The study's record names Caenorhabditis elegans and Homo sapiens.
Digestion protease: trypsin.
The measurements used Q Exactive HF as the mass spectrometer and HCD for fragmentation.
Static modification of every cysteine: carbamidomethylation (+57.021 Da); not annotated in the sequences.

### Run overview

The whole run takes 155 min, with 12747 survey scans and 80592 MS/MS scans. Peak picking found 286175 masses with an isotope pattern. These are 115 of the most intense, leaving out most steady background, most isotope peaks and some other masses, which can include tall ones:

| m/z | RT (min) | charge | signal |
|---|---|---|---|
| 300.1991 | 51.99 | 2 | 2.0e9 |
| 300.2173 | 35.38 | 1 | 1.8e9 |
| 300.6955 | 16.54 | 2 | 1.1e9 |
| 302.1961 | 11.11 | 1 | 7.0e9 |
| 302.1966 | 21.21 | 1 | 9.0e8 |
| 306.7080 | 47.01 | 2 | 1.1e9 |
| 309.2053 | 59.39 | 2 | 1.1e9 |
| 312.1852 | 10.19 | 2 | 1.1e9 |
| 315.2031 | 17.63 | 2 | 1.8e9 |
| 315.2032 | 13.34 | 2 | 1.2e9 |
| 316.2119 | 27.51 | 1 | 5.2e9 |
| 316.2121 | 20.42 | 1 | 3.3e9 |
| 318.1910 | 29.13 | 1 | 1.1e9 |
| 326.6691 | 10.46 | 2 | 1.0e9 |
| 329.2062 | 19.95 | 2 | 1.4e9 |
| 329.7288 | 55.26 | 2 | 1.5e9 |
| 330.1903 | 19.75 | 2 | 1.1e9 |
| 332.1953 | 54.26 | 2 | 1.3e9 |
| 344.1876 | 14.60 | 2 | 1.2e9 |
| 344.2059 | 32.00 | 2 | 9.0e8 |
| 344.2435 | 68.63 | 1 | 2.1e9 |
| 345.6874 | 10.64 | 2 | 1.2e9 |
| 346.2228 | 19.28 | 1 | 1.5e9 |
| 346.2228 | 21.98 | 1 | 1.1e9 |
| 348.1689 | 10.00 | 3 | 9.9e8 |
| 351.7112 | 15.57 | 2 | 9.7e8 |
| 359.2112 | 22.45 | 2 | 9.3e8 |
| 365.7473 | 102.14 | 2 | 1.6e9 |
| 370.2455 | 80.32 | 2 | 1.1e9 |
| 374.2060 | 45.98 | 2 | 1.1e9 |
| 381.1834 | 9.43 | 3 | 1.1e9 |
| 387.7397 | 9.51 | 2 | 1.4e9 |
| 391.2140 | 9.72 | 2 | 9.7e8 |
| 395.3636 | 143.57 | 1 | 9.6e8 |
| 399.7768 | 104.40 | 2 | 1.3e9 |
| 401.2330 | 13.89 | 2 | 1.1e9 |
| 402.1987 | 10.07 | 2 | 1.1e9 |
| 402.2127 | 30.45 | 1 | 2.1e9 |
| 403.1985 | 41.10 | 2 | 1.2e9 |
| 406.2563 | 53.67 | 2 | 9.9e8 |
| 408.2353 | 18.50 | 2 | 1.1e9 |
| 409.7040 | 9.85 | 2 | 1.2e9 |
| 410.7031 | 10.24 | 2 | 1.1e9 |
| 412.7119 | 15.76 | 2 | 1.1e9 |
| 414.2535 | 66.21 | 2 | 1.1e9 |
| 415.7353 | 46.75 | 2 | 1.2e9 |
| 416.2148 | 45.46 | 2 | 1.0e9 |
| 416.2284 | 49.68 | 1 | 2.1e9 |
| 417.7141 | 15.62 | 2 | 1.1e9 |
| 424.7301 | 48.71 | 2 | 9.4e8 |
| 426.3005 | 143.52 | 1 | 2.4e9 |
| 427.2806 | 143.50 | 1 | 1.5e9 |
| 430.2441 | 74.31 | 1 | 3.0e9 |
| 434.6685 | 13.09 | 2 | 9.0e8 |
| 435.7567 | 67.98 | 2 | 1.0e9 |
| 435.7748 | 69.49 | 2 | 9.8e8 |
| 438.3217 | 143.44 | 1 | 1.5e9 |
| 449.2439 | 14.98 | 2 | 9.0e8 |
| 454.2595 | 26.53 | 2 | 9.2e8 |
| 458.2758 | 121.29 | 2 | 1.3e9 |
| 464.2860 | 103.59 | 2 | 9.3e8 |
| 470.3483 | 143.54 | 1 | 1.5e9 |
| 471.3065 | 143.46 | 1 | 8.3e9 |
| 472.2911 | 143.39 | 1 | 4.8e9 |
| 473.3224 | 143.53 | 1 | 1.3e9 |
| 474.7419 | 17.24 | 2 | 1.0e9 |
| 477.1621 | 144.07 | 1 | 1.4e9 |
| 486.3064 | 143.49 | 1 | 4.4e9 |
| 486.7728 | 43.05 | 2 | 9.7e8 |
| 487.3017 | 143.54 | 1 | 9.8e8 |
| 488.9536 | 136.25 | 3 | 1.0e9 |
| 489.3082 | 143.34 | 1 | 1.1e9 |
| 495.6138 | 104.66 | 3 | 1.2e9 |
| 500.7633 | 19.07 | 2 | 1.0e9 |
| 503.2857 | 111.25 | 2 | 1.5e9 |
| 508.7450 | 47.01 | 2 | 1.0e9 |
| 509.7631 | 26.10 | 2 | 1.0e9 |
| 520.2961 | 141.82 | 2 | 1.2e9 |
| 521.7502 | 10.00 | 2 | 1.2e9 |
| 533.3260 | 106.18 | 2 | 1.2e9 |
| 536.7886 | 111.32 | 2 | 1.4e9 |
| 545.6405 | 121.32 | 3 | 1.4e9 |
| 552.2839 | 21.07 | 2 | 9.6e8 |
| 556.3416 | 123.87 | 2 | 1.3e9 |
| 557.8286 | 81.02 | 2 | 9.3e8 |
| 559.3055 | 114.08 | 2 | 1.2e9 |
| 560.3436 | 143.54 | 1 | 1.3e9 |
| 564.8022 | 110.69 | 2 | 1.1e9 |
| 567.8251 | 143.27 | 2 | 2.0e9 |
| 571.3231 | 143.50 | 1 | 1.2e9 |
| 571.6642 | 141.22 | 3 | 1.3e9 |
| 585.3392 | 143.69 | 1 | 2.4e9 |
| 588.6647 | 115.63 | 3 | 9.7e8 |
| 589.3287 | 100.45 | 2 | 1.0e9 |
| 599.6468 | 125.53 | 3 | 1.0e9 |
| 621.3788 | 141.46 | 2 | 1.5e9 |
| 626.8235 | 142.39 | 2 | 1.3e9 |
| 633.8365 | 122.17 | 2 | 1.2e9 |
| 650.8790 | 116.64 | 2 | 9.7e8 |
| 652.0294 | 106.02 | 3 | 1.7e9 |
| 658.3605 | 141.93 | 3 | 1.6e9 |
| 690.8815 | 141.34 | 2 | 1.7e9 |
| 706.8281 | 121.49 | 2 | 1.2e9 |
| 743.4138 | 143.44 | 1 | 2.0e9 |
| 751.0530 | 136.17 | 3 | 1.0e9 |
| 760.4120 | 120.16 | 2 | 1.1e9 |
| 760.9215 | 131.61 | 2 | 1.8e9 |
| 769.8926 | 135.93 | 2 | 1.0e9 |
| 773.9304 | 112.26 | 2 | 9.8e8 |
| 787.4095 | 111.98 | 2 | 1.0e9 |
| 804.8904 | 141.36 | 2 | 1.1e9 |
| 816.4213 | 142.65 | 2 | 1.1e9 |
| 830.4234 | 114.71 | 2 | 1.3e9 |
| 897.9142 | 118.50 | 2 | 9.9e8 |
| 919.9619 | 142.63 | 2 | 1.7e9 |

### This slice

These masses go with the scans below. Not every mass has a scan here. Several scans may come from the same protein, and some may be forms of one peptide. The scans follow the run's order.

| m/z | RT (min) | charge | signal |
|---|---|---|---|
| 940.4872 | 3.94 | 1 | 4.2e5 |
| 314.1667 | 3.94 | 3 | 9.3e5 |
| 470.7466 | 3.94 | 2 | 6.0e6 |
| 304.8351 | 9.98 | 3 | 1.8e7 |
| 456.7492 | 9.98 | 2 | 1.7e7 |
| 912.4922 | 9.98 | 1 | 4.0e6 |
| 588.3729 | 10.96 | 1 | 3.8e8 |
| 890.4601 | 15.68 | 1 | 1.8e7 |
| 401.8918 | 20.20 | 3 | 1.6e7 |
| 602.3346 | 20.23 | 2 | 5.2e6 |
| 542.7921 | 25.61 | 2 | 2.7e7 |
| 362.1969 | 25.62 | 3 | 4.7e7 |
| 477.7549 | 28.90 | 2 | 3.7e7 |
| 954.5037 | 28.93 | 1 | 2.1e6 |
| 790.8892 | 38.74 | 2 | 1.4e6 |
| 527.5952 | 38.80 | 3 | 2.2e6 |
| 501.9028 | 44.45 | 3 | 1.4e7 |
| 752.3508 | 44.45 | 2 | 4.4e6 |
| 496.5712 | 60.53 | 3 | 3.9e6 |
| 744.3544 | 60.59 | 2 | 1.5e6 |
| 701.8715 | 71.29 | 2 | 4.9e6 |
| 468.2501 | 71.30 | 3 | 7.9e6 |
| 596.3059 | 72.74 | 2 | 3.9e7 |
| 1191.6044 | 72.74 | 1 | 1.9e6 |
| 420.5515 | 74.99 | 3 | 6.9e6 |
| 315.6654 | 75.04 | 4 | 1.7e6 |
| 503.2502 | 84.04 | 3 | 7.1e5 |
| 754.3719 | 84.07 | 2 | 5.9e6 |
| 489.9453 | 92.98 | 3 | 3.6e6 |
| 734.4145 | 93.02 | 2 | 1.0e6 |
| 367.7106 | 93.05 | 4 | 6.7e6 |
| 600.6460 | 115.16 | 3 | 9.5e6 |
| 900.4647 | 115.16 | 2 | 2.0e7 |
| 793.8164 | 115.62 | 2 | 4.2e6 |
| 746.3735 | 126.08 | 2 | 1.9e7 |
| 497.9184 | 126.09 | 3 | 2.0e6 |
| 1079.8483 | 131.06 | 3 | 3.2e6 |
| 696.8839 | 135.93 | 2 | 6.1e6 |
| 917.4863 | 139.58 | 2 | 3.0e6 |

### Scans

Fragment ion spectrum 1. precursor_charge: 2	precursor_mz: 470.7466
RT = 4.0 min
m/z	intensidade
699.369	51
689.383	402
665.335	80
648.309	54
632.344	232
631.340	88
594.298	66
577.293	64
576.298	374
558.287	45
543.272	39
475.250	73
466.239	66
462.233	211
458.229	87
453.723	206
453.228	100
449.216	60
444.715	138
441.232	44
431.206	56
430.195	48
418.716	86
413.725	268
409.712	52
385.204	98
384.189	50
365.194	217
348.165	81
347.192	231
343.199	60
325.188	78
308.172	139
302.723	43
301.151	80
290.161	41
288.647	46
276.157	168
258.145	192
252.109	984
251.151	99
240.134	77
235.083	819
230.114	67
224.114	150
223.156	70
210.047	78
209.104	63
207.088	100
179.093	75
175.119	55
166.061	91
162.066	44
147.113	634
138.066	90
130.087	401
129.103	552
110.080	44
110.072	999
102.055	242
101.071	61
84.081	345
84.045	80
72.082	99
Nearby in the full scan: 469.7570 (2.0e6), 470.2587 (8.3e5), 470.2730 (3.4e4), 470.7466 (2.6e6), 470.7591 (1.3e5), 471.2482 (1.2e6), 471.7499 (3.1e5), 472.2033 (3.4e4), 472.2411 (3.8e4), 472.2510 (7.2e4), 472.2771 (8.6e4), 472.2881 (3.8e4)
Candidate sequences: {"NHLTQAEK": 0.99}
Peak annotations:
147.11 → y1+
276.16 → y2+
347.19 → y3+
475.25 → y4+
576.30 → y5+
689.38 → y6+
413.73 → y7++
252.11 → b2+
365.19 → b3+
466.24 → b4+
594.30 → b5+
665.34 → b6+
129.10 → y1-H2O+
130.09 → y1-NH3+
258.15 → y2-H2O+
458.23 → y4-NH3+
558.29 → y5-H2O+
235.08 → b2-NH3+
348.17 → b3-NH3+
449.22 → b4-NH3+
288.65 → b5-H2O++
648.31 → b6-NH3+
224.11 → a2+
462.23 → prec-NH3++
223.16 → int HL-CO
230.11 → int TQ
251.15 → int HL
301.15 → int TQA
325.19 → int LTQ-H2O
343.20 → int LTQ
430.20 → int TQAE
84.05 → immonium E-H2O
84.08 → immonium K-NH3
101.07 → immonium Q
102.06 → immonium E
110.07 → immonium H

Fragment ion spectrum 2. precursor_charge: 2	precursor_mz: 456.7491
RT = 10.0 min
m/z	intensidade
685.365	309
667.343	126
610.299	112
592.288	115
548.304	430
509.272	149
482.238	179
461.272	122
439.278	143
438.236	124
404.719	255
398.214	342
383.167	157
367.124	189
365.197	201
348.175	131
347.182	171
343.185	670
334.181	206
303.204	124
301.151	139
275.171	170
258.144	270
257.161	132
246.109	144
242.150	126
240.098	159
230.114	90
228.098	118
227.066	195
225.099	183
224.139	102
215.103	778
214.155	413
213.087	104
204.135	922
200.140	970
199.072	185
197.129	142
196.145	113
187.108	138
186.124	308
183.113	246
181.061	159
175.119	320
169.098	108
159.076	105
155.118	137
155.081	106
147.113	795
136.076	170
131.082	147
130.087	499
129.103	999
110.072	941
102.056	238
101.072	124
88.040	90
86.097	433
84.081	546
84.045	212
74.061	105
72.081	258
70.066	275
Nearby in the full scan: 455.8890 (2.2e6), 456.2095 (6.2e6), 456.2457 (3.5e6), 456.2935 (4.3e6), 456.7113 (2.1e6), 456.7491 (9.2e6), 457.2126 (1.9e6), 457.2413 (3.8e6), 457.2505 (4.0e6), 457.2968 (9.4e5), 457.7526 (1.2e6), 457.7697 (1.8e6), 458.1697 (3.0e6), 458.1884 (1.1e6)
Candidate sequences: {"NLHSSAVGK": 0.99}
Peak annotations:
147.11 → y1+
204.14 → y2+
303.20 → y3+
461.27 → y5+
548.30 → y6+
685.37 → y7+
343.19 → y7++
365.20 → b3+
610.30 → b6+
129.10 → y1-H2O+
130.09 → y1-NH3+
186.12 → y2-H2O+
187.11 → y2-NH3+
334.18 → y7-H2O++
347.18 → b3-H2O+
592.29 → b6-H2O+
200.14 → a2+
131.08 → int SA-CO
159.08 → int SA
225.10 → int HS
228.10 → int SSA-H2O
246.11 → int SSA
258.14 → int SAV
383.17 → int HSSA
72.08 → immonium V
84.08 → immonium K-NH3
86.10 → immonium L/I
110.07 → immonium H

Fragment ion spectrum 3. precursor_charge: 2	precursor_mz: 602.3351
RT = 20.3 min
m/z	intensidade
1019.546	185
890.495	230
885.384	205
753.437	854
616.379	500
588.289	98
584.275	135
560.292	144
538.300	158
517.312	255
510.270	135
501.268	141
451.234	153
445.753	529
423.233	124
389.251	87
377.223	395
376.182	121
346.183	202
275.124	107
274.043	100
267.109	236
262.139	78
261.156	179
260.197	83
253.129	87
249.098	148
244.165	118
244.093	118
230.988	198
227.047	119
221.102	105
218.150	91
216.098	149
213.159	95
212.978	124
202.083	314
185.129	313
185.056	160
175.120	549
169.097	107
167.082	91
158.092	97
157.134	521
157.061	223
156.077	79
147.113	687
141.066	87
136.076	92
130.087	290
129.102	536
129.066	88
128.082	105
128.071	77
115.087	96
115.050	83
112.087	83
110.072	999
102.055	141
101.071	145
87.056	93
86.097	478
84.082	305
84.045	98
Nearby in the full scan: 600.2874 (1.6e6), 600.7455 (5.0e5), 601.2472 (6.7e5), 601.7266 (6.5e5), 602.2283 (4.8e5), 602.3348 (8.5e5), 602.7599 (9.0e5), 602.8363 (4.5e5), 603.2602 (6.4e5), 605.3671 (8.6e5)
Candidate sequences: {"AIEHHVQTIR": 0.99}
Peak annotations:
175.12 → y1+
389.25 → y3+
517.31 → y4+
616.38 → y5+
753.44 → y6+
377.22 → y6++
890.50 → y7+
445.75 → y7++
1019.55 → y8+
510.27 → y8++
185.13 → b2+
451.23 → b4+
588.29 → b5+
158.09 → y1-NH3+
501.27 → y8-H2O++
157.13 → a2+
423.23 → a4+
560.29 → a5+
249.10 → int EH-H2O
267.11 → int EH
275.12 → int HH
84.05 → immonium E-H2O
86.10 → immonium L/I
101.07 → immonium Q
102.06 → immonium E
110.07 → immonium H
112.09 → immonium R-NH3

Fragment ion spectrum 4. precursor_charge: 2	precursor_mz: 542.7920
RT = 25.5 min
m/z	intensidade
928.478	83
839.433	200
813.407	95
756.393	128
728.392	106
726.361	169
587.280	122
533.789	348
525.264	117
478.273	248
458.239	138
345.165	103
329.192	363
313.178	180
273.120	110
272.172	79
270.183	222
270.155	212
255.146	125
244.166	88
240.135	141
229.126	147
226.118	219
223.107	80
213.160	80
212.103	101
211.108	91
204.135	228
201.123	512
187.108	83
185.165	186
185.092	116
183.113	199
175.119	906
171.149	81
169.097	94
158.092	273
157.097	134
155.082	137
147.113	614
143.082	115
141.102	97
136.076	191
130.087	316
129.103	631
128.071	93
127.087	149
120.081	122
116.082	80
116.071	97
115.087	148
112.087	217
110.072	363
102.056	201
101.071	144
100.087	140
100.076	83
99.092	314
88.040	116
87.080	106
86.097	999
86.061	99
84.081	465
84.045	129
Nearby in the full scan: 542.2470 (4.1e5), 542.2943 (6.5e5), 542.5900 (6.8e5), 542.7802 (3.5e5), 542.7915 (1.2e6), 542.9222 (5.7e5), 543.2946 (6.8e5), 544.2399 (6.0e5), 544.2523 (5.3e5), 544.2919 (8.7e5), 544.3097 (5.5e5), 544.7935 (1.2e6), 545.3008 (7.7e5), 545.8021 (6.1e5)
Candidate sequences: {"EVLREEGPR": 0.99}
Peak annotations:
175.12 → y1+
272.17 → y2+
329.19 → y3+
458.24 → y4+
587.28 → y5+
478.27 → y8++
756.39 → b6+
813.41 → b7+
158.09 → y1-NH3+
255.15 → y2-NH3+
726.36 → y6-NH3+
839.43 → y7-NH3+
211.11 → b2-H2O+
102.06 → a1+
201.12 → a2+
728.39 → a6+
533.79 → prec-H2O++
84.05 → immonium E-H2O
86.10 → immonium L/I
112.09 → immonium R-NH3

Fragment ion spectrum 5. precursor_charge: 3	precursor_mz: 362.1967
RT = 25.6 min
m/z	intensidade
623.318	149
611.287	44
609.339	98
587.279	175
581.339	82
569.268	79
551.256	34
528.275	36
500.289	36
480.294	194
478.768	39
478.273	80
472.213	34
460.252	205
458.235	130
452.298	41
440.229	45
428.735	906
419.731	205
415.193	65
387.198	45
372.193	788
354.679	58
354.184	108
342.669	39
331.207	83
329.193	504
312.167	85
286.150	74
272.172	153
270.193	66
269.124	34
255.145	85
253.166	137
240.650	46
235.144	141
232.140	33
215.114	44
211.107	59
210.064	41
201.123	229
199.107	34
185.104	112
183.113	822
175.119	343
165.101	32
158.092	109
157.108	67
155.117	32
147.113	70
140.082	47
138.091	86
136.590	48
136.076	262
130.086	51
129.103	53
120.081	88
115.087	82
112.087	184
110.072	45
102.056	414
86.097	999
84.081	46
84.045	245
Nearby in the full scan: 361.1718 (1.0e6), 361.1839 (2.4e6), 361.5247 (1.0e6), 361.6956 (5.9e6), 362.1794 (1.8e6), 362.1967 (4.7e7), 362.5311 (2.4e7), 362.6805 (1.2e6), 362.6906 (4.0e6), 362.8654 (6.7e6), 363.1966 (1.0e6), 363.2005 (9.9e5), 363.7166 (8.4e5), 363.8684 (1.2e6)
The same neutral mass as scan 4, in a different charge state and at about the same time. The peaks in common include scan 4's y1+, y2+, y3+, y4+, y5+ and y8++.
Candidate sequences: {"EVLREEGPR": 0.99}
Peak annotations:
175.12 → y1+
272.17 → y2+
136.59 → y2++
329.19 → y3+
165.10 → y3++
458.24 → y4+
587.28 → y5+
372.19 → y6++
428.74 → y7++
478.27 → y8++
157.11 → y1-H2O+
158.09 → y1-NH3+
255.15 → y2-NH3+
312.17 → y3-NH3+
440.23 → y4-H2O+
569.27 → y5-H2O+
419.73 → y7-H2O++
211.11 → b2-H2O+
480.29 → b4-H2O+
240.65 → b4-H2O++
609.34 → b5-H2O+
102.06 → a1+
201.12 → a2+
270.19 → int LR
286.15 → int RE
415.19 → int REE
472.21 → int REEG
528.28 → int LREE
84.05 → immonium E-H2O
86.10 → immonium L/I
112.09 → immonium R-NH3

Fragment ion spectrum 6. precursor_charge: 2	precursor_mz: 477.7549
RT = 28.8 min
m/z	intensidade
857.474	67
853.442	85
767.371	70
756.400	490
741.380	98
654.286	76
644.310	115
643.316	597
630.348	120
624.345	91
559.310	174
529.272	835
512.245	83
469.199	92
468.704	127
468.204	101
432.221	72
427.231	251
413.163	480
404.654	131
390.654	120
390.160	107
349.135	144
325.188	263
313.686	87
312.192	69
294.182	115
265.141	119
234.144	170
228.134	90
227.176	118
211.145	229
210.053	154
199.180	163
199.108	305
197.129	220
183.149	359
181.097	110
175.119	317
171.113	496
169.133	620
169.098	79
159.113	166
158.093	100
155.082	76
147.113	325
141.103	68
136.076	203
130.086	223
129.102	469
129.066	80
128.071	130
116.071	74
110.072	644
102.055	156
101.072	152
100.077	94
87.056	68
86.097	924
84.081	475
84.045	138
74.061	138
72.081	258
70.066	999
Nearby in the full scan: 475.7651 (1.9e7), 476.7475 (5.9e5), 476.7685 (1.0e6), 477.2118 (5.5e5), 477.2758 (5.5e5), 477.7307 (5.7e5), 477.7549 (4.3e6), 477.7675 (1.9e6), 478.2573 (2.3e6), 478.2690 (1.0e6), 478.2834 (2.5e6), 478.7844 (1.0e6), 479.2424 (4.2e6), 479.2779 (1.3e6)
Candidate sequences: {"TPLNPQER": 0.99}
Peak annotations:
175.12 → y1+
432.22 → y3+
529.27 → y4+
265.14 → y4++
643.32 → y5+
756.40 → y6+
427.23 → y7++
199.11 → b2+
312.19 → b3+
158.09 → y1-NH3+
512.25 → y4-NH3+
181.10 → b2-H2O+
294.18 → b3-H2O+
74.06 → a1+
171.11 → a2+
183.15 → int PL-CO
211.15 → int PL
228.13 → int LN
325.19 → int PLN
70.07 → immonium P
84.05 → immonium E-H2O
86.10 → immonium L/I
87.06 → immonium N
101.07 → immonium Q
102.06 → immonium E

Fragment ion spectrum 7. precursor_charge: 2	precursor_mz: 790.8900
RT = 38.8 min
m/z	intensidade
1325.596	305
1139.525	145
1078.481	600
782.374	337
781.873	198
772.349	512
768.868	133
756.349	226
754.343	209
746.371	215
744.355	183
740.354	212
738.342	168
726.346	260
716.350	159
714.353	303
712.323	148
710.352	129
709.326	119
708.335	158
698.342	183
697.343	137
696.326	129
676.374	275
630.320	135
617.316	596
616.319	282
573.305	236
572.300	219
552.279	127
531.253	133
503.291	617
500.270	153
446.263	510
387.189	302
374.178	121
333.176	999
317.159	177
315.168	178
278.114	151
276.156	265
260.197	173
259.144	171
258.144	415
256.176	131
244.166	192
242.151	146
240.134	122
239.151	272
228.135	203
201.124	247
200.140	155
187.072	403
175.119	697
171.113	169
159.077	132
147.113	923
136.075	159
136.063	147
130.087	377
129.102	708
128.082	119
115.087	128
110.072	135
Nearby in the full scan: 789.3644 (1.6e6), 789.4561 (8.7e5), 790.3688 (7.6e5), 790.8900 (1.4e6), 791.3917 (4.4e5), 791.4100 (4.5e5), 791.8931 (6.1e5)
Candidate sequences: {"VRGEYTEQDLNTR": 0.90}
Peak annotations:
175.12 → y1+
503.29 → y4+
746.37 → y6+
1139.53 → y9+
1325.60 → y11+
256.18 → b2+
1078.48 → b9+
259.14 → y2-NH3+
239.15 → b2-NH3+
781.87 → prec-H2O++
782.37 → prec-NH3++
136.08 → immonium Y

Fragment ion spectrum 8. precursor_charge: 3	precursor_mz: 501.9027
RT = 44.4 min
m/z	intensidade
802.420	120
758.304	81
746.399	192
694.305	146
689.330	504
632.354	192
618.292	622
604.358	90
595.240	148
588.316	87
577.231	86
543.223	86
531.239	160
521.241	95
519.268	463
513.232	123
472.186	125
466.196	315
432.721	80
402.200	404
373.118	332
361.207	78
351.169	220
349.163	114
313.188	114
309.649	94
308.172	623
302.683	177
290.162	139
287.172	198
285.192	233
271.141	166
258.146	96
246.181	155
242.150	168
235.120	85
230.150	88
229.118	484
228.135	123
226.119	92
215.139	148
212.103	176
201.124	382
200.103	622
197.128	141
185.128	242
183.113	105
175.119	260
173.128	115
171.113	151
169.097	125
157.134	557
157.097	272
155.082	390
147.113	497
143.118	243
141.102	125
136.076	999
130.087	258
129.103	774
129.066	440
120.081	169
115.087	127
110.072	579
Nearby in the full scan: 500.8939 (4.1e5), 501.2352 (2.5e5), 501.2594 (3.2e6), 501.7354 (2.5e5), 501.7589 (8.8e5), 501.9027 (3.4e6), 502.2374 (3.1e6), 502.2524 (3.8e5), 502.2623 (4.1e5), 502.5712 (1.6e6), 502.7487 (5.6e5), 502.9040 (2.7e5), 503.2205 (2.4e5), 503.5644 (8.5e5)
Candidate sequences: {"AVHPNLNYEDGM[+15.9949]K": 0.99}
Peak annotations:
147.11 → y1+
351.17 → y3+
466.20 → y4+
595.24 → y5+
758.30 → y6+
171.11 → b2+
308.17 → b3+
519.27 → b5+
632.35 → b6+
746.40 → b7+
129.10 → y1-H2O+
130.09 → y1-NH3+
230.15 → y2-CH4SO+
287.17 → y3-CH4SO+
402.20 → y4-CH4SO+
531.24 → y5-CH4SO+
577.23 → y5-H2O+
694.31 → y6-CH4SO+
290.16 → b3-H2O+
143.12 → a2+
604.36 → a6+
349.16 → int HPN
110.07 → immonium H
136.08 → immonium Y
Probable second peptide in the scan: AGAIAPCDVK, charge 2, m/z 501.26; its peaks: b2+ 129.07, b3+ 200.10, y2+ 246.18, b4+ 313.19, y3+ 361.21, y4+ 521.24, y5+ 618.29, y6+ 689.33

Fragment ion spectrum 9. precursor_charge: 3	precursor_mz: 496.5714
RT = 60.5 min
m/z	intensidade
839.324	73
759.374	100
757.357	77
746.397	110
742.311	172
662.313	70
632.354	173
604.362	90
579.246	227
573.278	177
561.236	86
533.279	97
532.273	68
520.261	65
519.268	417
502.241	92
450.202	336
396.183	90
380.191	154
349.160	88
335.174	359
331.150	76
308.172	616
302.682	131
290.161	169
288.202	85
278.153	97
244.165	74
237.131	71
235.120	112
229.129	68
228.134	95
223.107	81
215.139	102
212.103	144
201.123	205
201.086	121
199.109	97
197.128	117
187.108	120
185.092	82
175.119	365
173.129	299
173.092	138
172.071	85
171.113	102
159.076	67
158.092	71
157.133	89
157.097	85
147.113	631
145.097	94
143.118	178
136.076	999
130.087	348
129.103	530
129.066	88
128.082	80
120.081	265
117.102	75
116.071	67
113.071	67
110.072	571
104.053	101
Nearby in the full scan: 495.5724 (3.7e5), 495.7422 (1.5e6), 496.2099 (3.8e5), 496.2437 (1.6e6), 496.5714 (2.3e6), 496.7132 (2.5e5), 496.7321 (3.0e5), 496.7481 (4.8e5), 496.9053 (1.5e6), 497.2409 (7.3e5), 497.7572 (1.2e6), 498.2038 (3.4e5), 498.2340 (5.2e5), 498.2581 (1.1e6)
Relative to scan 8, this peptide measures about 15.99 Da lighter. Shared peaks include scan 8's b2+, b3+, b5+, b6+, b7+ and y1+. Shifted by that mass: that scan's y3+ to 335.17, y4+ to 450.20, y5+ to 579.25, y6+ to 742.31.
Candidate sequences: {"AVHPNLNYEDGMK": 0.99}
Peak annotations:
147.11 → y1+
278.15 → y2+
335.17 → y3+
450.20 → y4+
579.25 → y5+
742.31 → y6+
171.11 → b2+
308.17 → b3+
519.27 → b5+
632.35 → b6+
746.40 → b7+
129.10 → y1-H2O+
130.09 → y1-NH3+
561.24 → y5-H2O+
839.32 → y7-NH3+
290.16 → b3-H2O+
502.24 → b5-NH3+
143.12 → a2+
212.10 → int PN
228.13 → int NL
235.12 → int HP
349.16 → int HPN
104.05 → immonium M
110.07 → immonium H
136.08 → immonium Y

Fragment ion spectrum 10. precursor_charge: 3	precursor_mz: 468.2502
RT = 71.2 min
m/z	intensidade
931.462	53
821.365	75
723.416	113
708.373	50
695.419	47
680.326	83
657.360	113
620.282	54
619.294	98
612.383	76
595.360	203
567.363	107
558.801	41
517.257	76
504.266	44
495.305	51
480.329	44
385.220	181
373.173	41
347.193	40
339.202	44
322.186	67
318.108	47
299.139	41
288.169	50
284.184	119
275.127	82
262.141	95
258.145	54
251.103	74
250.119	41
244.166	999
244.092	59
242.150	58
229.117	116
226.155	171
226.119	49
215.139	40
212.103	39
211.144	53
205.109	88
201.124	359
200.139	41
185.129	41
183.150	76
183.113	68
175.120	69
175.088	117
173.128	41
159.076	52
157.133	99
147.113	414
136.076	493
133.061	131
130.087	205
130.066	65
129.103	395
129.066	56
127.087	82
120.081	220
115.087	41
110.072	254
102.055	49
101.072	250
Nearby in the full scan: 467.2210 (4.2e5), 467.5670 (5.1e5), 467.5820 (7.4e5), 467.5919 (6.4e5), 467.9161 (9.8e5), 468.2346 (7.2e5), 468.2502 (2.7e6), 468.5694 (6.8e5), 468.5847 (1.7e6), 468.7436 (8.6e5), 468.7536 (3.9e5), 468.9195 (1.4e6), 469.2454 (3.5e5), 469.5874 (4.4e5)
Candidate sequences: {"DLRPLQYSADPK": 0.99}
Peak annotations:
147.11 → y1+
244.17 → y2+
517.26 → y5+
680.33 → y6+
229.12 → b2+
385.22 → b3+
595.36 → b5+
723.42 → b6+
129.10 → y1-H2O+
130.09 → y1-NH3+
226.16 → y2-H2O+
201.12 → a2+
567.36 → a5+
695.42 → a6+
159.08 → int SA
183.15 → int PL-CO
211.14 → int PL
242.15 → int LQ
251.10 → int YS
339.20 → int PLQ
480.33 → int LRPL
495.31 → int RPLQ
101.07 → immonium Q
136.08 → immonium Y

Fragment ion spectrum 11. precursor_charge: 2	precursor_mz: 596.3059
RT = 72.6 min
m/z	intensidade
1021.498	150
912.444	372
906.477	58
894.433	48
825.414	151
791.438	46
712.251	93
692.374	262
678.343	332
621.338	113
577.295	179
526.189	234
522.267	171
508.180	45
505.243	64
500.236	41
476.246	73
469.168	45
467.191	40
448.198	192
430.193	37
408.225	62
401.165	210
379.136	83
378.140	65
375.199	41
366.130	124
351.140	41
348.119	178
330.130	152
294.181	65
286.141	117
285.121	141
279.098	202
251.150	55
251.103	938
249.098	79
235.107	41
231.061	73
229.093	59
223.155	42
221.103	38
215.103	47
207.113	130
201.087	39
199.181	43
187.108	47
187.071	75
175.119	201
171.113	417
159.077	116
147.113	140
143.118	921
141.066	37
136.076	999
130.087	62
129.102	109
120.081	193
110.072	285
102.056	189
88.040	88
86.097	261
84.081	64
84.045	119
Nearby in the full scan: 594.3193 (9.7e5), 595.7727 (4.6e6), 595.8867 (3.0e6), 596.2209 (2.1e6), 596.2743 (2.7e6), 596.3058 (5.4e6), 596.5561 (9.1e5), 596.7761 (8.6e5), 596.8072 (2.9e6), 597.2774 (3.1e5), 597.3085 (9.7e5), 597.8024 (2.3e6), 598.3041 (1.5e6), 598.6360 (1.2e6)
Candidate sequences: {"AVDDVAVNNFK": 0.99}
Peak annotations:
147.11 → y1+
294.18 → y2+
408.23 → y3+
522.27 → y4+
621.34 → y5+
692.37 → y6+
791.44 → y7+
906.48 → y8+
1021.50 → y9+
171.11 → b2+
286.14 → b3+
401.17 → b4+
500.24 → b5+
129.10 → y1-H2O+
130.09 → y1-NH3+
505.24 → y4-NH3+
143.12 → a2+
330.13 → int VDD
84.08 → immonium K-NH3
88.04 → immonium D
120.08 → immonium F

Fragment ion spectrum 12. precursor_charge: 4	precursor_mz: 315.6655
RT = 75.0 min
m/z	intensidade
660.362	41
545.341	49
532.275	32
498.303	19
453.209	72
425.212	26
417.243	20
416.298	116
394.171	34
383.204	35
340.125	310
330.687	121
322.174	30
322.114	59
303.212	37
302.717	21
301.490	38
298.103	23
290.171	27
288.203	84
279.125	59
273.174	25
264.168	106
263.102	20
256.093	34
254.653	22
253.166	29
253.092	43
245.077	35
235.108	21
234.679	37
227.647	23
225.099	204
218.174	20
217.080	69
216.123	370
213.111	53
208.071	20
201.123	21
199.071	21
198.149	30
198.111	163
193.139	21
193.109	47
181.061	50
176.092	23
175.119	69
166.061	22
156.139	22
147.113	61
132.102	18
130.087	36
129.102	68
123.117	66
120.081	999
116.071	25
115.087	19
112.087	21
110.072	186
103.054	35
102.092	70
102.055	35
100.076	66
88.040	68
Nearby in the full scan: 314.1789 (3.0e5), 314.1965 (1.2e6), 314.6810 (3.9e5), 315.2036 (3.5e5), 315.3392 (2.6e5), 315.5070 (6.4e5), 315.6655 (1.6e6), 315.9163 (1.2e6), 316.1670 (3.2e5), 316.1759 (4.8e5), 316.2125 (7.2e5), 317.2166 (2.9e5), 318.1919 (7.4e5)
Candidate sequences: {"SHDLFDELRK": 0.99}
Peak annotations:
147.11 → y1+
303.21 → y2+
416.30 → y3+
545.34 → y4+
273.17 → y4++
660.36 → y5+
330.69 → y5++
225.10 → b2+
340.13 → b3+
453.21 → b4+
129.10 → y1-H2O+
130.09 → y1-NH3+
264.17 → y4-H2O++
322.17 → y5-NH3++
322.11 → b3-H2O+
425.21 → a4+
217.08 → int DE-CO
235.11 → int FD-CO
245.08 → int DE
253.09 → int HD
263.10 → int FD
88.04 → immonium D
102.06 → immonium E
110.07 → immonium H
112.09 → immonium R-NH3
120.08 → immonium F

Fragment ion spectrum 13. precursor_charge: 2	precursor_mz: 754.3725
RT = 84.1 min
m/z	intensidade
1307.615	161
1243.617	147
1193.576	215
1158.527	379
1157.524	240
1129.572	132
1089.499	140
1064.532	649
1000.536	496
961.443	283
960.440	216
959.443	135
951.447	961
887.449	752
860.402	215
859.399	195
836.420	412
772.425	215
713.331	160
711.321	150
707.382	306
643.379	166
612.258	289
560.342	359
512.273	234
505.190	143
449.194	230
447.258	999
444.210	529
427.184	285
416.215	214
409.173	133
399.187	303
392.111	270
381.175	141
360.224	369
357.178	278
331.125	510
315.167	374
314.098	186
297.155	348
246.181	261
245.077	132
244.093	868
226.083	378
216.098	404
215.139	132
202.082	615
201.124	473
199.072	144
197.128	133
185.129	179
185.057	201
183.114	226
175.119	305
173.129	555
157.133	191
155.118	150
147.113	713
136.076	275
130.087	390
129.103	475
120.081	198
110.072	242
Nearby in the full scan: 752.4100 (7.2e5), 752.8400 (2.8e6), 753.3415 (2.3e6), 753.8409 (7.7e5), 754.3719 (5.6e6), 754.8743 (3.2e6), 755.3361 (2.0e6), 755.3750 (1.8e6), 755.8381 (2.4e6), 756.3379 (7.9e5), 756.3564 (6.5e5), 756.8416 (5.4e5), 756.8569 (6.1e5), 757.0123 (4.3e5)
Candidate sequences: {"LSNELDEM[+15.9949]ISNVK": 0.99}
Peak annotations:
147.11 → y1+
246.18 → y2+
360.22 → y3+
447.26 → y4+
560.34 → y5+
707.38 → y6+
836.42 → y7+
951.45 → y8+
1064.53 → y9+
1193.58 → y10+
1307.62 → y11+
201.12 → b2+
315.17 → b3+
444.21 → b4+
129.10 → y1-H2O+
130.09 → y1-NH3+
643.38 → y6-CH4SO+
772.43 → y7-CH4SO+
887.45 → y8-CH4SO+
1000.54 → y9-CH4SO+
1129.57 → y10-CH4SO+
1243.62 → y11-CH4SO+
183.11 → b2-H2O+
297.16 → b3-H2O+
427.18 → b4-NH3+
173.13 → a2+
416.22 → a4+
202.08 → int SN
216.10 → int NE-CO
226.08 → int NE-H2O
244.09 → int NE
245.08 → int DE
331.13 → int SNE
357.18 → int NEL
392.11 → int DEM[+15.9949]

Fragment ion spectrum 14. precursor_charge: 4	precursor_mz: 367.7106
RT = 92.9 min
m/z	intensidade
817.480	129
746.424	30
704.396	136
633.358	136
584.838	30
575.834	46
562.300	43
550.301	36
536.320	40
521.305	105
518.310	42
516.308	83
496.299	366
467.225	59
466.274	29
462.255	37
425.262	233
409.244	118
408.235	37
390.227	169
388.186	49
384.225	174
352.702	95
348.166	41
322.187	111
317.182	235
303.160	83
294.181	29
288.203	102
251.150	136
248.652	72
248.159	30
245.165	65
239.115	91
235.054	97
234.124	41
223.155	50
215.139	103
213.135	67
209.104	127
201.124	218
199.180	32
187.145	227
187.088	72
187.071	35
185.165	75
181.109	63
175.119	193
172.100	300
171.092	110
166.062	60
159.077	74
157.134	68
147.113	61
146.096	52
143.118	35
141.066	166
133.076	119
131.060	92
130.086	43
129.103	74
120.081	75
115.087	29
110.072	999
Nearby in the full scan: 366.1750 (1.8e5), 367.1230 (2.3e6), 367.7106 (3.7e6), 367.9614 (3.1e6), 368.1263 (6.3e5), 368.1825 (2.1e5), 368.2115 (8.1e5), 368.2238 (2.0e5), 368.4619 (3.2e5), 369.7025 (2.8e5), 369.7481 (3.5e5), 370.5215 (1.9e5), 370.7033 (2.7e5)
Candidate sequences: {"ADLHTILAHAHLR": 0.99}
Peak annotations:
175.12 → y1+
288.20 → y2+
425.26 → y3+
213.14 → y3++
496.30 → y4+
248.65 → y4++
633.36 → y5+
317.18 → y5++
704.40 → y6+
352.70 → y6++
817.48 → y7+
409.24 → y7++
516.31 → y9++
584.84 → y10++
390.23 → y10+++
187.07 → b2+
408.24 → y3-NH3+
575.83 → y10-H2O++
746.42 → b7-H2O+
159.08 → a2+
181.11 → int AH-CO
187.15 → int TI-CO
209.10 → int AH
215.14 → int TI
223.16 → int LH-CO
239.12 → int HT
251.15 → int LH
322.19 → int LAH
467.23 → int DLHT
110.07 → immonium H

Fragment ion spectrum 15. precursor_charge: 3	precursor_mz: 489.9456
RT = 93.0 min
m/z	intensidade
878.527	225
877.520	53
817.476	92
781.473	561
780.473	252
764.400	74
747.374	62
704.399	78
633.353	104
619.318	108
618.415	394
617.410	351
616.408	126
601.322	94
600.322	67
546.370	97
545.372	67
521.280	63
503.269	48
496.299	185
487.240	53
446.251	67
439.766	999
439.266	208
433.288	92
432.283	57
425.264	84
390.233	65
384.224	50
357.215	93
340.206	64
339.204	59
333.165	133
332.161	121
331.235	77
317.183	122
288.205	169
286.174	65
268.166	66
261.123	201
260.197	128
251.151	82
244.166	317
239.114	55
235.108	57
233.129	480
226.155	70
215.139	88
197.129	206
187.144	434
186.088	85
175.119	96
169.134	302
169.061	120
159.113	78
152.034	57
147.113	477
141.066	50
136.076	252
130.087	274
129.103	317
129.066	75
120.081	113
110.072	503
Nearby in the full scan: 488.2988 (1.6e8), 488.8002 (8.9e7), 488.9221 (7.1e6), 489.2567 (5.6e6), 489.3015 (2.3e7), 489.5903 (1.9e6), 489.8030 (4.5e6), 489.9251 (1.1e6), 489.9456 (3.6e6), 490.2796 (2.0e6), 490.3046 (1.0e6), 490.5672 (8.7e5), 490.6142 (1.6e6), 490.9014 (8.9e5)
Same neutral mass as scan 14, at another charge and at about the same time. The peaks in common include scan 14's y1+, y2+, y3+, y4+, y5+, y5++, y6+ and y7+.
Candidate sequences: {"ADLHTILAHAHLR": 0.90}
Peak annotations:
175.12 → y1+
288.21 → y2+
425.26 → y3+
496.30 → y4+
633.35 → y5+
317.18 → y5++
704.40 → y6+
817.48 → y7+
169.06 → b2-H2O+
110.07 → immonium H

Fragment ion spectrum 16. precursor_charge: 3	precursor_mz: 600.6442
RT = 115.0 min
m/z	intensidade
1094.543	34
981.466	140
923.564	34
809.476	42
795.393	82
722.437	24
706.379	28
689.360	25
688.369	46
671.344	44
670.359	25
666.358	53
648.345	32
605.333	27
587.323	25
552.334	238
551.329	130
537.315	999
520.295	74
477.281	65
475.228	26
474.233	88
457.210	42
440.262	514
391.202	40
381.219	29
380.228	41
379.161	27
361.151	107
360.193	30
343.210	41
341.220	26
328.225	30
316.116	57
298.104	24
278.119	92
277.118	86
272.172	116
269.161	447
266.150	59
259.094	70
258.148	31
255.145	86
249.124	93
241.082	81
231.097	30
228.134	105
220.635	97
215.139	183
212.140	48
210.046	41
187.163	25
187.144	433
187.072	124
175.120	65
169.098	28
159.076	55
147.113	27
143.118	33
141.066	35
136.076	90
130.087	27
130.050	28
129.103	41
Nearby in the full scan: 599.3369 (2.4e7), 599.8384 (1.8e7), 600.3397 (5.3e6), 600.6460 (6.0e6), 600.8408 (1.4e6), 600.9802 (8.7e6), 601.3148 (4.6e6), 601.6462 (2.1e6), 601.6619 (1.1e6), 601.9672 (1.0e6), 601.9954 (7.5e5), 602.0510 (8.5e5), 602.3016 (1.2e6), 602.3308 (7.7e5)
Candidate sequences: {"TILNYTIGEEEPPAPR": 0.99}
Peak annotations:
175.12 → y1+
272.17 → y2+
343.21 → y3+
440.26 → y4+
220.64 → y4++
537.32 → y5+
269.16 → y5++
666.36 → y6+
795.39 → y7+
981.47 → y9+
1094.54 → y10+
215.14 → b2+
328.23 → b3+
605.33 → b5+
706.38 → b6+
255.15 → y2-NH3+
648.35 → y6-H2O+
587.32 → b5-H2O+
688.37 → b6-H2O+
187.14 → a2+
159.08 → int GE-CO
169.10 → int PA
187.07 → int GE
228.13 → int LN
231.10 → int EE-CO
241.08 → int EE-H2O
259.09 → int EE
266.15 → int PPA
298.10 → int GEE-H2O
316.12 → int GEE
341.22 → int ILN
361.15 → int NYT-H2O
379.16 → int NYT
136.08 → immonium Y

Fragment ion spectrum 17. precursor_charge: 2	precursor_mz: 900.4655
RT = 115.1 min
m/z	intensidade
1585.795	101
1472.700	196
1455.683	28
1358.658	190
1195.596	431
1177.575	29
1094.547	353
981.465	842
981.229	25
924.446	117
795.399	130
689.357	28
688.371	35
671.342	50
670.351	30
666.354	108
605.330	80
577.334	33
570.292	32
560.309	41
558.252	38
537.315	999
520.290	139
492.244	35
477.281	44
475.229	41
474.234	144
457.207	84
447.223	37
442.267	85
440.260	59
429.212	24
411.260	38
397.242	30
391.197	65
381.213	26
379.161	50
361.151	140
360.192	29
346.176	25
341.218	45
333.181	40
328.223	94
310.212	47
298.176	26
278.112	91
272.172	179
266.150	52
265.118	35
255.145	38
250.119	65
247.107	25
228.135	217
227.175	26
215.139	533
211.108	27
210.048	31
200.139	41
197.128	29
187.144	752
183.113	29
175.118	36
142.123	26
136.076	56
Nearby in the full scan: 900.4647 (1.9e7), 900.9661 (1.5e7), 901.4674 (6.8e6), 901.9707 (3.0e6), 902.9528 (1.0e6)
Same neutral mass as scan 16, at another charge and at about the same time. The peaks in common include that scan's y1+, y2+, y4+, y5+, y6+, y7+, y9+ and y10+.
Candidate sequences: {"TILNYTIGEEEPPAPR": 0.99}
Peak annotations:
175.12 → y1+
272.17 → y2+
440.26 → y4+
537.32 → y5+
666.35 → y6+
795.40 → y7+
924.45 → y8+
981.47 → y9+
1094.55 → y10+
1195.60 → y11+
1358.66 → y12+
1472.70 → y13+
1585.80 → y14+
215.14 → b2+
328.22 → b3+
442.27 → b4+
605.33 → b5+
255.15 → y2-NH3+
520.29 → y5-NH3+
1177.58 → y11-H2O+
1455.68 → y13-NH3+
197.13 → b2-H2O+
310.21 → b3-H2O+
688.37 → b6-H2O+
689.36 → b6-NH3+
187.14 → a2+
577.33 → a5+
200.14 → int LN-CO
227.18 → int IL
228.14 → int LN
247.11 → int YT-H2O
250.12 → int NY-CO
265.12 → int YT
266.15 → int PPA
278.11 → int NY
341.22 → int ILN
361.15 → int NYT-H2O
379.16 → int NYT
391.20 → int LNY
492.24 → int LNYT
136.08 → immonium Y

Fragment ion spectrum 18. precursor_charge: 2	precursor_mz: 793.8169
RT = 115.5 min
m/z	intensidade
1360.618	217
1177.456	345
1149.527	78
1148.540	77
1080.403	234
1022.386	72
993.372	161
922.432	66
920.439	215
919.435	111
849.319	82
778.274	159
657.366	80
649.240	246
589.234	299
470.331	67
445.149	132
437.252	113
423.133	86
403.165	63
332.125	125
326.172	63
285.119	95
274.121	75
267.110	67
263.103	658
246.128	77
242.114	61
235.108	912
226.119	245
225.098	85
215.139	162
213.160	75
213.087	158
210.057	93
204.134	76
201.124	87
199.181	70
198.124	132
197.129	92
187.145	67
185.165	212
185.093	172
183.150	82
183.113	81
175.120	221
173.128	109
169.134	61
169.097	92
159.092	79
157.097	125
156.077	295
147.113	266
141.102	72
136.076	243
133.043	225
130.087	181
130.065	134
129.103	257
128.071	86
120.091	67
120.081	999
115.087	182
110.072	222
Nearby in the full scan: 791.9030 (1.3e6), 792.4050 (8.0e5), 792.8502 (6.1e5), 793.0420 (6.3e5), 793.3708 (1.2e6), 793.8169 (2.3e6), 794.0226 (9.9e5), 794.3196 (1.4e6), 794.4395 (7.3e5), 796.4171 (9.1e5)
Candidate sequences: {"DFFPSGSAEGFCEH": 0.99}
Peak annotations:
156.08 → y1+
285.12 → y2+
445.15 → y3+
649.24 → y5+
778.27 → y6+
849.32 → y7+
993.37 → y9+
1080.40 → y10+
1177.46 → y11+
589.23 → y11++
263.10 → b2+
267.11 → y2-H2O+
235.11 → a2+
157.10 → int PS-CO
185.09 → int PS
242.11 → int PSG
110.07 → immonium H
120.08 → immonium F
133.04 → immonium C(cam)

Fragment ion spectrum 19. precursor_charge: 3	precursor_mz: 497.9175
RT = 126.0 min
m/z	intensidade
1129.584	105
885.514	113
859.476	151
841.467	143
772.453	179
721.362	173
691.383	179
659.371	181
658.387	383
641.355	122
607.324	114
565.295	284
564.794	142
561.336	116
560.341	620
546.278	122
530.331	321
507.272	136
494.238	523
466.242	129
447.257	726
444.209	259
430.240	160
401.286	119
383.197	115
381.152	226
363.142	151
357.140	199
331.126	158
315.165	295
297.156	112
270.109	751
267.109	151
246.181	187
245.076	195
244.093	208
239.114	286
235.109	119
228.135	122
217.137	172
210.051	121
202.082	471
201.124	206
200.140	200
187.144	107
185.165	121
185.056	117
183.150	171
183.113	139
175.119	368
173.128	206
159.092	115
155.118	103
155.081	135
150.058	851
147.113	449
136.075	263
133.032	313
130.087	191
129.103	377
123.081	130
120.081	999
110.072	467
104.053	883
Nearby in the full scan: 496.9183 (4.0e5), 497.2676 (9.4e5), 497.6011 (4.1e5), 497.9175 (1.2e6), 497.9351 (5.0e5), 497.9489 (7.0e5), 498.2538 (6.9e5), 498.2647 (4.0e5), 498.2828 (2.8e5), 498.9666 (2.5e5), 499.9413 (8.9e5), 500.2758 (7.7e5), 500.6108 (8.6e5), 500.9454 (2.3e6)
Relative to scan 13, the neutral mass is about 16.00 Da lighter. The peaks in common include scan 13's b2+, b3+, b4+, y1+, y2+, y4+ and y5+. Shifted by that mass: that scan's y6+ to 691.38.
Candidate sequences: {"LSNELDEMISNVK": 0.99}
Peak annotations:
147.11 → y1+
246.18 → y2+
447.26 → y4+
560.34 → y5+
691.38 → y6+
201.12 → b2+
315.17 → b3+
444.21 → b4+
129.10 → y1-H2O+
130.09 → y1-NH3+
183.11 → b2-H2O+
297.16 → b3-H2O+
173.13 → a2+
331.13 → int SNE
104.05 → immonium M

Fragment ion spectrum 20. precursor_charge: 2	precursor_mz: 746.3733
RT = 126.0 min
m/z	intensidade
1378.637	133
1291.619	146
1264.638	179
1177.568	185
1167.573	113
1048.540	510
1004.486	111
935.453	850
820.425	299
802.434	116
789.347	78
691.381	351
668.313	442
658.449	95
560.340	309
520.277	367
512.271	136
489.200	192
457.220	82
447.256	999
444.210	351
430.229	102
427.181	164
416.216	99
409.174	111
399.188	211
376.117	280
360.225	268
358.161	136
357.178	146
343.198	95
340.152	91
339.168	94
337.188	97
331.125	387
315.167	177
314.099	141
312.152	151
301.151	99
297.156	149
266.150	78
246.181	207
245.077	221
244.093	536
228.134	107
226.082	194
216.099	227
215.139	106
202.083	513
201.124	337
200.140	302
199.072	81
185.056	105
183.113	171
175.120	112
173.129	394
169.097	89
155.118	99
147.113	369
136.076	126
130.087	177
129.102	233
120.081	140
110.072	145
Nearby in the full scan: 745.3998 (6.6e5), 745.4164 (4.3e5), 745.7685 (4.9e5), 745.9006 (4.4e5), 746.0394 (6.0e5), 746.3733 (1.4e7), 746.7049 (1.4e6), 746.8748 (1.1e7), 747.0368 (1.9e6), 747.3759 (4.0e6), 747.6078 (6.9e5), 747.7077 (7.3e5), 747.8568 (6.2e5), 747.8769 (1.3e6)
Same neutral mass as scan 19, at another charge and at about the same time. Recurring here: that scan's b2+, b3+, b4+, y1+, y2+, y4+, y5+ and y6+.
Candidate sequences: {"LSNELDEMISNVK": 0.99}
Peak annotations:
147.11 → y1+
246.18 → y2+
360.23 → y3+
447.26 → y4+
560.34 → y5+
691.38 → y6+
820.43 → y7+
935.45 → y8+
1048.54 → y9+
1177.57 → y10+
1291.62 → y11+
201.12 → b2+
315.17 → b3+
444.21 → b4+
129.10 → y1-H2O+
130.09 → y1-NH3+
343.20 → y3-NH3+
430.23 → y4-NH3+
337.19 → y6-H2O++
183.11 → b2-H2O+
297.16 → b3-H2O+
427.18 → b4-NH3+
173.13 → a2+
416.22 → a4+
202.08 → int SN
216.10 → int NE-CO
226.08 → int NE-H2O
244.09 → int NE
245.08 → int DE
301.15 → int SNV
331.13 → int SNE
339.17 → int NEL-H2O
340.15 → int ELD-H2O
357.18 → int NEL
358.16 → int ELD
376.12 → int DEM
489.20 → int LDEM

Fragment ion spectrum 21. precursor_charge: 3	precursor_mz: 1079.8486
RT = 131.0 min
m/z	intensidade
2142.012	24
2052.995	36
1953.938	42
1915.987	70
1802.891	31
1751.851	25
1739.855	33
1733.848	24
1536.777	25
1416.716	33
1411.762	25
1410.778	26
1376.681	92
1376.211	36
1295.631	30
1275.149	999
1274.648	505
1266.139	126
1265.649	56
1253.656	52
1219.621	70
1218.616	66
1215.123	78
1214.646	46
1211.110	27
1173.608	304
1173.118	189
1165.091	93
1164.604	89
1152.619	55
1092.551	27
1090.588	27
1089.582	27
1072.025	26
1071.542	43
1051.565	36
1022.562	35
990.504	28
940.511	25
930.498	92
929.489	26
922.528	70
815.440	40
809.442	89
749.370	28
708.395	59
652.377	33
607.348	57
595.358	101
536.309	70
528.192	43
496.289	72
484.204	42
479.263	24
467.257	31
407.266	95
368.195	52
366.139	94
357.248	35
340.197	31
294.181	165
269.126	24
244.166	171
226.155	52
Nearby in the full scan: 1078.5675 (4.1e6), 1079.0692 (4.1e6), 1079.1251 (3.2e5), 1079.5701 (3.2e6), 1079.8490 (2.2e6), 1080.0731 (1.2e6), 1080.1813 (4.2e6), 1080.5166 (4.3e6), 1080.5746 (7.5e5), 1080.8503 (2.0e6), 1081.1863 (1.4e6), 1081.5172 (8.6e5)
Candidate sequences: unidentified

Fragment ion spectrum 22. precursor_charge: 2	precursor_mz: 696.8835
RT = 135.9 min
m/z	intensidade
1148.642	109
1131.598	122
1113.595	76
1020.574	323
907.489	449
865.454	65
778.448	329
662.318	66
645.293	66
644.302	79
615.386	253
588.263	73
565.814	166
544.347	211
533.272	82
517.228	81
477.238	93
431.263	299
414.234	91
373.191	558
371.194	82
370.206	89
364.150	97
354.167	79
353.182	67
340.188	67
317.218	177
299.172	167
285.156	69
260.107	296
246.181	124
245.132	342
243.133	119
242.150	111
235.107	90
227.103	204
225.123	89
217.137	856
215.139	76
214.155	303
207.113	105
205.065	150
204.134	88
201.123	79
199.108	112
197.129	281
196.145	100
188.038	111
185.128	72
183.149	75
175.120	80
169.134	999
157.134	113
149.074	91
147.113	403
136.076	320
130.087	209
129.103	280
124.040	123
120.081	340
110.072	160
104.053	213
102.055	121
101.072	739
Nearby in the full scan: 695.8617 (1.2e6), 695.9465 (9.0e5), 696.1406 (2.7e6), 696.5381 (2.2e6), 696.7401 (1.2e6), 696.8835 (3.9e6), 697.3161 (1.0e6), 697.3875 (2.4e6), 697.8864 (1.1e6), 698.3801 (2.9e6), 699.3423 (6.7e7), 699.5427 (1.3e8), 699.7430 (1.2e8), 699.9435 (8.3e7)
Candidate sequences: {"LMQIEYALNAVK": 0.99}
Peak annotations:
147.11 → y1+
246.18 → y2+
317.22 → y3+
431.26 → y4+
544.35 → y5+
615.39 → y6+
778.45 → y7+
907.49 → y8+
1020.57 → y9+
1148.64 → y10+
245.13 → b2+
373.19 → b3+
129.10 → y1-H2O+
130.09 → y1-NH3+
414.23 → y4-NH3+
1131.60 → y10-NH3+
565.81 → y10-H2O++
217.14 → a2+
157.13 → int AL-CO
185.13 → int AL
207.11 → int YA-CO
214.16 → int QI-CO
215.14 → int IE-CO
225.12 → int IE-H2O
235.11 → int YA
242.15 → int QI
243.13 → int IE
260.11 → int MQ
285.16 → int NAV
299.17 → int ALN
353.18 → int QIE-H2O
364.15 → int EYA
370.21 → int ALNA
371.19 → int QIE
477.24 → int IEYA
101.07 → immonium Q
102.06 → immonium E
104.05 → immonium M
136.08 → immonium Y

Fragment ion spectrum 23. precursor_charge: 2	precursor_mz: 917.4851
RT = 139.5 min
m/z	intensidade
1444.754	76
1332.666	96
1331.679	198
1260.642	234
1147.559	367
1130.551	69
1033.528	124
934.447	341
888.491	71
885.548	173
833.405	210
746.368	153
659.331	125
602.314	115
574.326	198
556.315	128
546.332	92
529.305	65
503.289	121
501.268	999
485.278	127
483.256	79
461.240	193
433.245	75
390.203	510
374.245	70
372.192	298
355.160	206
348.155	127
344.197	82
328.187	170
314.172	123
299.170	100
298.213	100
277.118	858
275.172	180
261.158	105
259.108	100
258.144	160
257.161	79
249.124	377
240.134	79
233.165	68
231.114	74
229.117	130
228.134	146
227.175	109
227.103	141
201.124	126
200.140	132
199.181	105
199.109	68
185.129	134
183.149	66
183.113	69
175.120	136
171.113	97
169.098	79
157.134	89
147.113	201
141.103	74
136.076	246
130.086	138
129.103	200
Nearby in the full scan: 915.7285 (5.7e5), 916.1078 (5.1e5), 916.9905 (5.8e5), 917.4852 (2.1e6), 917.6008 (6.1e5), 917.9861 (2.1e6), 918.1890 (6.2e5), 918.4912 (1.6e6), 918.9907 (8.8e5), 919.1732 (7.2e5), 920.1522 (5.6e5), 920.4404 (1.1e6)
Candidate sequences: {"EFLLAINVTSSGTPEQK": 0.99}
Peak annotations:
147.11 → y1+
275.17 → y2+
501.27 → y4+
602.31 → y5+
659.33 → y6+
746.37 → y7+
833.41 → y8+
934.45 → y9+
1147.56 → y11+
1260.64 → y12+
1331.68 → y13+
1444.75 → y14+
277.12 → b2+
390.20 → b3+
503.29 → b4+
574.33 → b5+
129.10 → y1-H2O+
130.09 → y1-NH3+
257.16 → y2-H2O+
258.14 → y2-NH3+
483.26 → y4-H2O+
259.11 → b2-H2O+
372.19 → b3-H2O+
485.28 → b4-H2O+
556.32 → b5-H2O+
249.12 → a2+
546.33 → a5+
157.13 → int LA-CO
171.11 → int TP-CO
183.11 → int VT-H2O
185.13 → int LA
199.11 → int TP
199.18 → int LL-CO
200.14 → int IN-CO
201.12 → int VT
227.10 → int PE
227.18 → int LL
228.13 → int IN
233.17 → int FL-CO
261.16 → int FL
298.21 → int LLA
299.17 → int AIN
355.16 → int PEQ
374.25 → int FLL

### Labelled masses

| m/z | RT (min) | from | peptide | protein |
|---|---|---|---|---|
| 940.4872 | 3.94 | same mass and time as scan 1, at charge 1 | NHLTQAEK | immt-2 |
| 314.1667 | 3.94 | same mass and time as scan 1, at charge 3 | NHLTQAEK | immt-2 |
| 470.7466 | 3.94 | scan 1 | NHLTQAEK | immt-2 |
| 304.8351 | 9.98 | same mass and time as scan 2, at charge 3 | NLHSSAVGK | immt-2 |
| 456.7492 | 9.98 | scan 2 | NLHSSAVGK | immt-2 |
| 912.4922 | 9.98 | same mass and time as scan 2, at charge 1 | NLHSSAVGK | immt-2 |
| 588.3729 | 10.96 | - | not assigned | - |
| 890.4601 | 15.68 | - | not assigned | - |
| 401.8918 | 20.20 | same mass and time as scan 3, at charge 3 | AIEHHVQTIR | immt-2 |
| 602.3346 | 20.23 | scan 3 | AIEHHVQTIR | immt-2 |
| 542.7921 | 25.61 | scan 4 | EVLREEGPR | dif-1 |
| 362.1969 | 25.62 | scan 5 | EVLREEGPR | dif-1 |
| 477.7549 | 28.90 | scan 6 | TPLNPQER | immt-2 |
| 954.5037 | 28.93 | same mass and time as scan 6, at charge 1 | TPLNPQER | immt-2 |
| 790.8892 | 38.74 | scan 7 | VRGEYTEQDLNTR | immt-2 |
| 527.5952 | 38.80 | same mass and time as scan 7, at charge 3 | VRGEYTEQDLNTR | immt-2 |
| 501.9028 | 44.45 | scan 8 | AVHPNLNYEDGM[+15.9949]K | immt-2 |
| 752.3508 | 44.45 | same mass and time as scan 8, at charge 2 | AVHPNLNYEDGM[+15.9949]K | immt-2 |
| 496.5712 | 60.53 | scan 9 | AVHPNLNYEDGMK | immt-2 |
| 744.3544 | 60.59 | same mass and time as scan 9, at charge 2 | AVHPNLNYEDGMK | immt-2 |
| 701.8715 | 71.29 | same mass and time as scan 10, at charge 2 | DLRPLQYSADPK | immt-2 |
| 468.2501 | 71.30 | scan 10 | DLRPLQYSADPK | immt-2 |
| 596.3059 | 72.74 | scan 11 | AVDDVAVNNFK | ostd-1 |
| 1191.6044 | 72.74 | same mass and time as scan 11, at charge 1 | AVDDVAVNNFK | ostd-1 |
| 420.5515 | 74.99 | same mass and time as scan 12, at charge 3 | SHDLFDELRK | col-42 |
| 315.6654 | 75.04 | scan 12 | SHDLFDELRK | col-42 |
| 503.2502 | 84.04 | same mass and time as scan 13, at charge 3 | LSNELDEM[+15.9949]ISNVK | immt-2 |
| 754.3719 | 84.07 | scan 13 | LSNELDEM[+15.9949]ISNVK | immt-2 |
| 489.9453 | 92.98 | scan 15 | ADLHTILAHAHLR | immt-2 |
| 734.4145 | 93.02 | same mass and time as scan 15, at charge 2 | ADLHTILAHAHLR | immt-2 |
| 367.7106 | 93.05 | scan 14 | ADLHTILAHAHLR | immt-2 |
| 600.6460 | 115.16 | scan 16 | TILNYTIGEEEPPAPR | immt-2 |
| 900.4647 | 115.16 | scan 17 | TILNYTIGEEEPPAPR | immt-2 |
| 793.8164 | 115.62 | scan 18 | DFFPSGSAEGFCEH | ncs-2 |
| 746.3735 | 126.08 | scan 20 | LSNELDEMISNVK | immt-2 |
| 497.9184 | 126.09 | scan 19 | LSNELDEMISNVK | immt-2 |
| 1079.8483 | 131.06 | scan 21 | not assigned | - |
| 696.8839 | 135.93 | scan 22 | LMQIEYALNAVK | pas-2 |
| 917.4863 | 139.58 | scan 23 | EFLLAINVTSSGTPEQK | ncs-2 |

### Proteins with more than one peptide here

- Scans 1, 2, 3, 6, 7, 8, 9, 10, 13, 14, 15, 16, 17, 19 and 20: 10 peptides of MICOS complex subunit MIC60-2 (immt-2, Q9XXN2). These scans cover residues 64-79, 82-93, 137-144, 154-161, 176-185, 256-268, 297-309, 313-325, 426-434 and 523-535 of its 654 residues.
- Scans 18 and 23: 2 peptides of Neuronal calcium sensor 2 (ncs-2, P36609). These scans cover residues 56-69 and 86-102 of its 190 residues.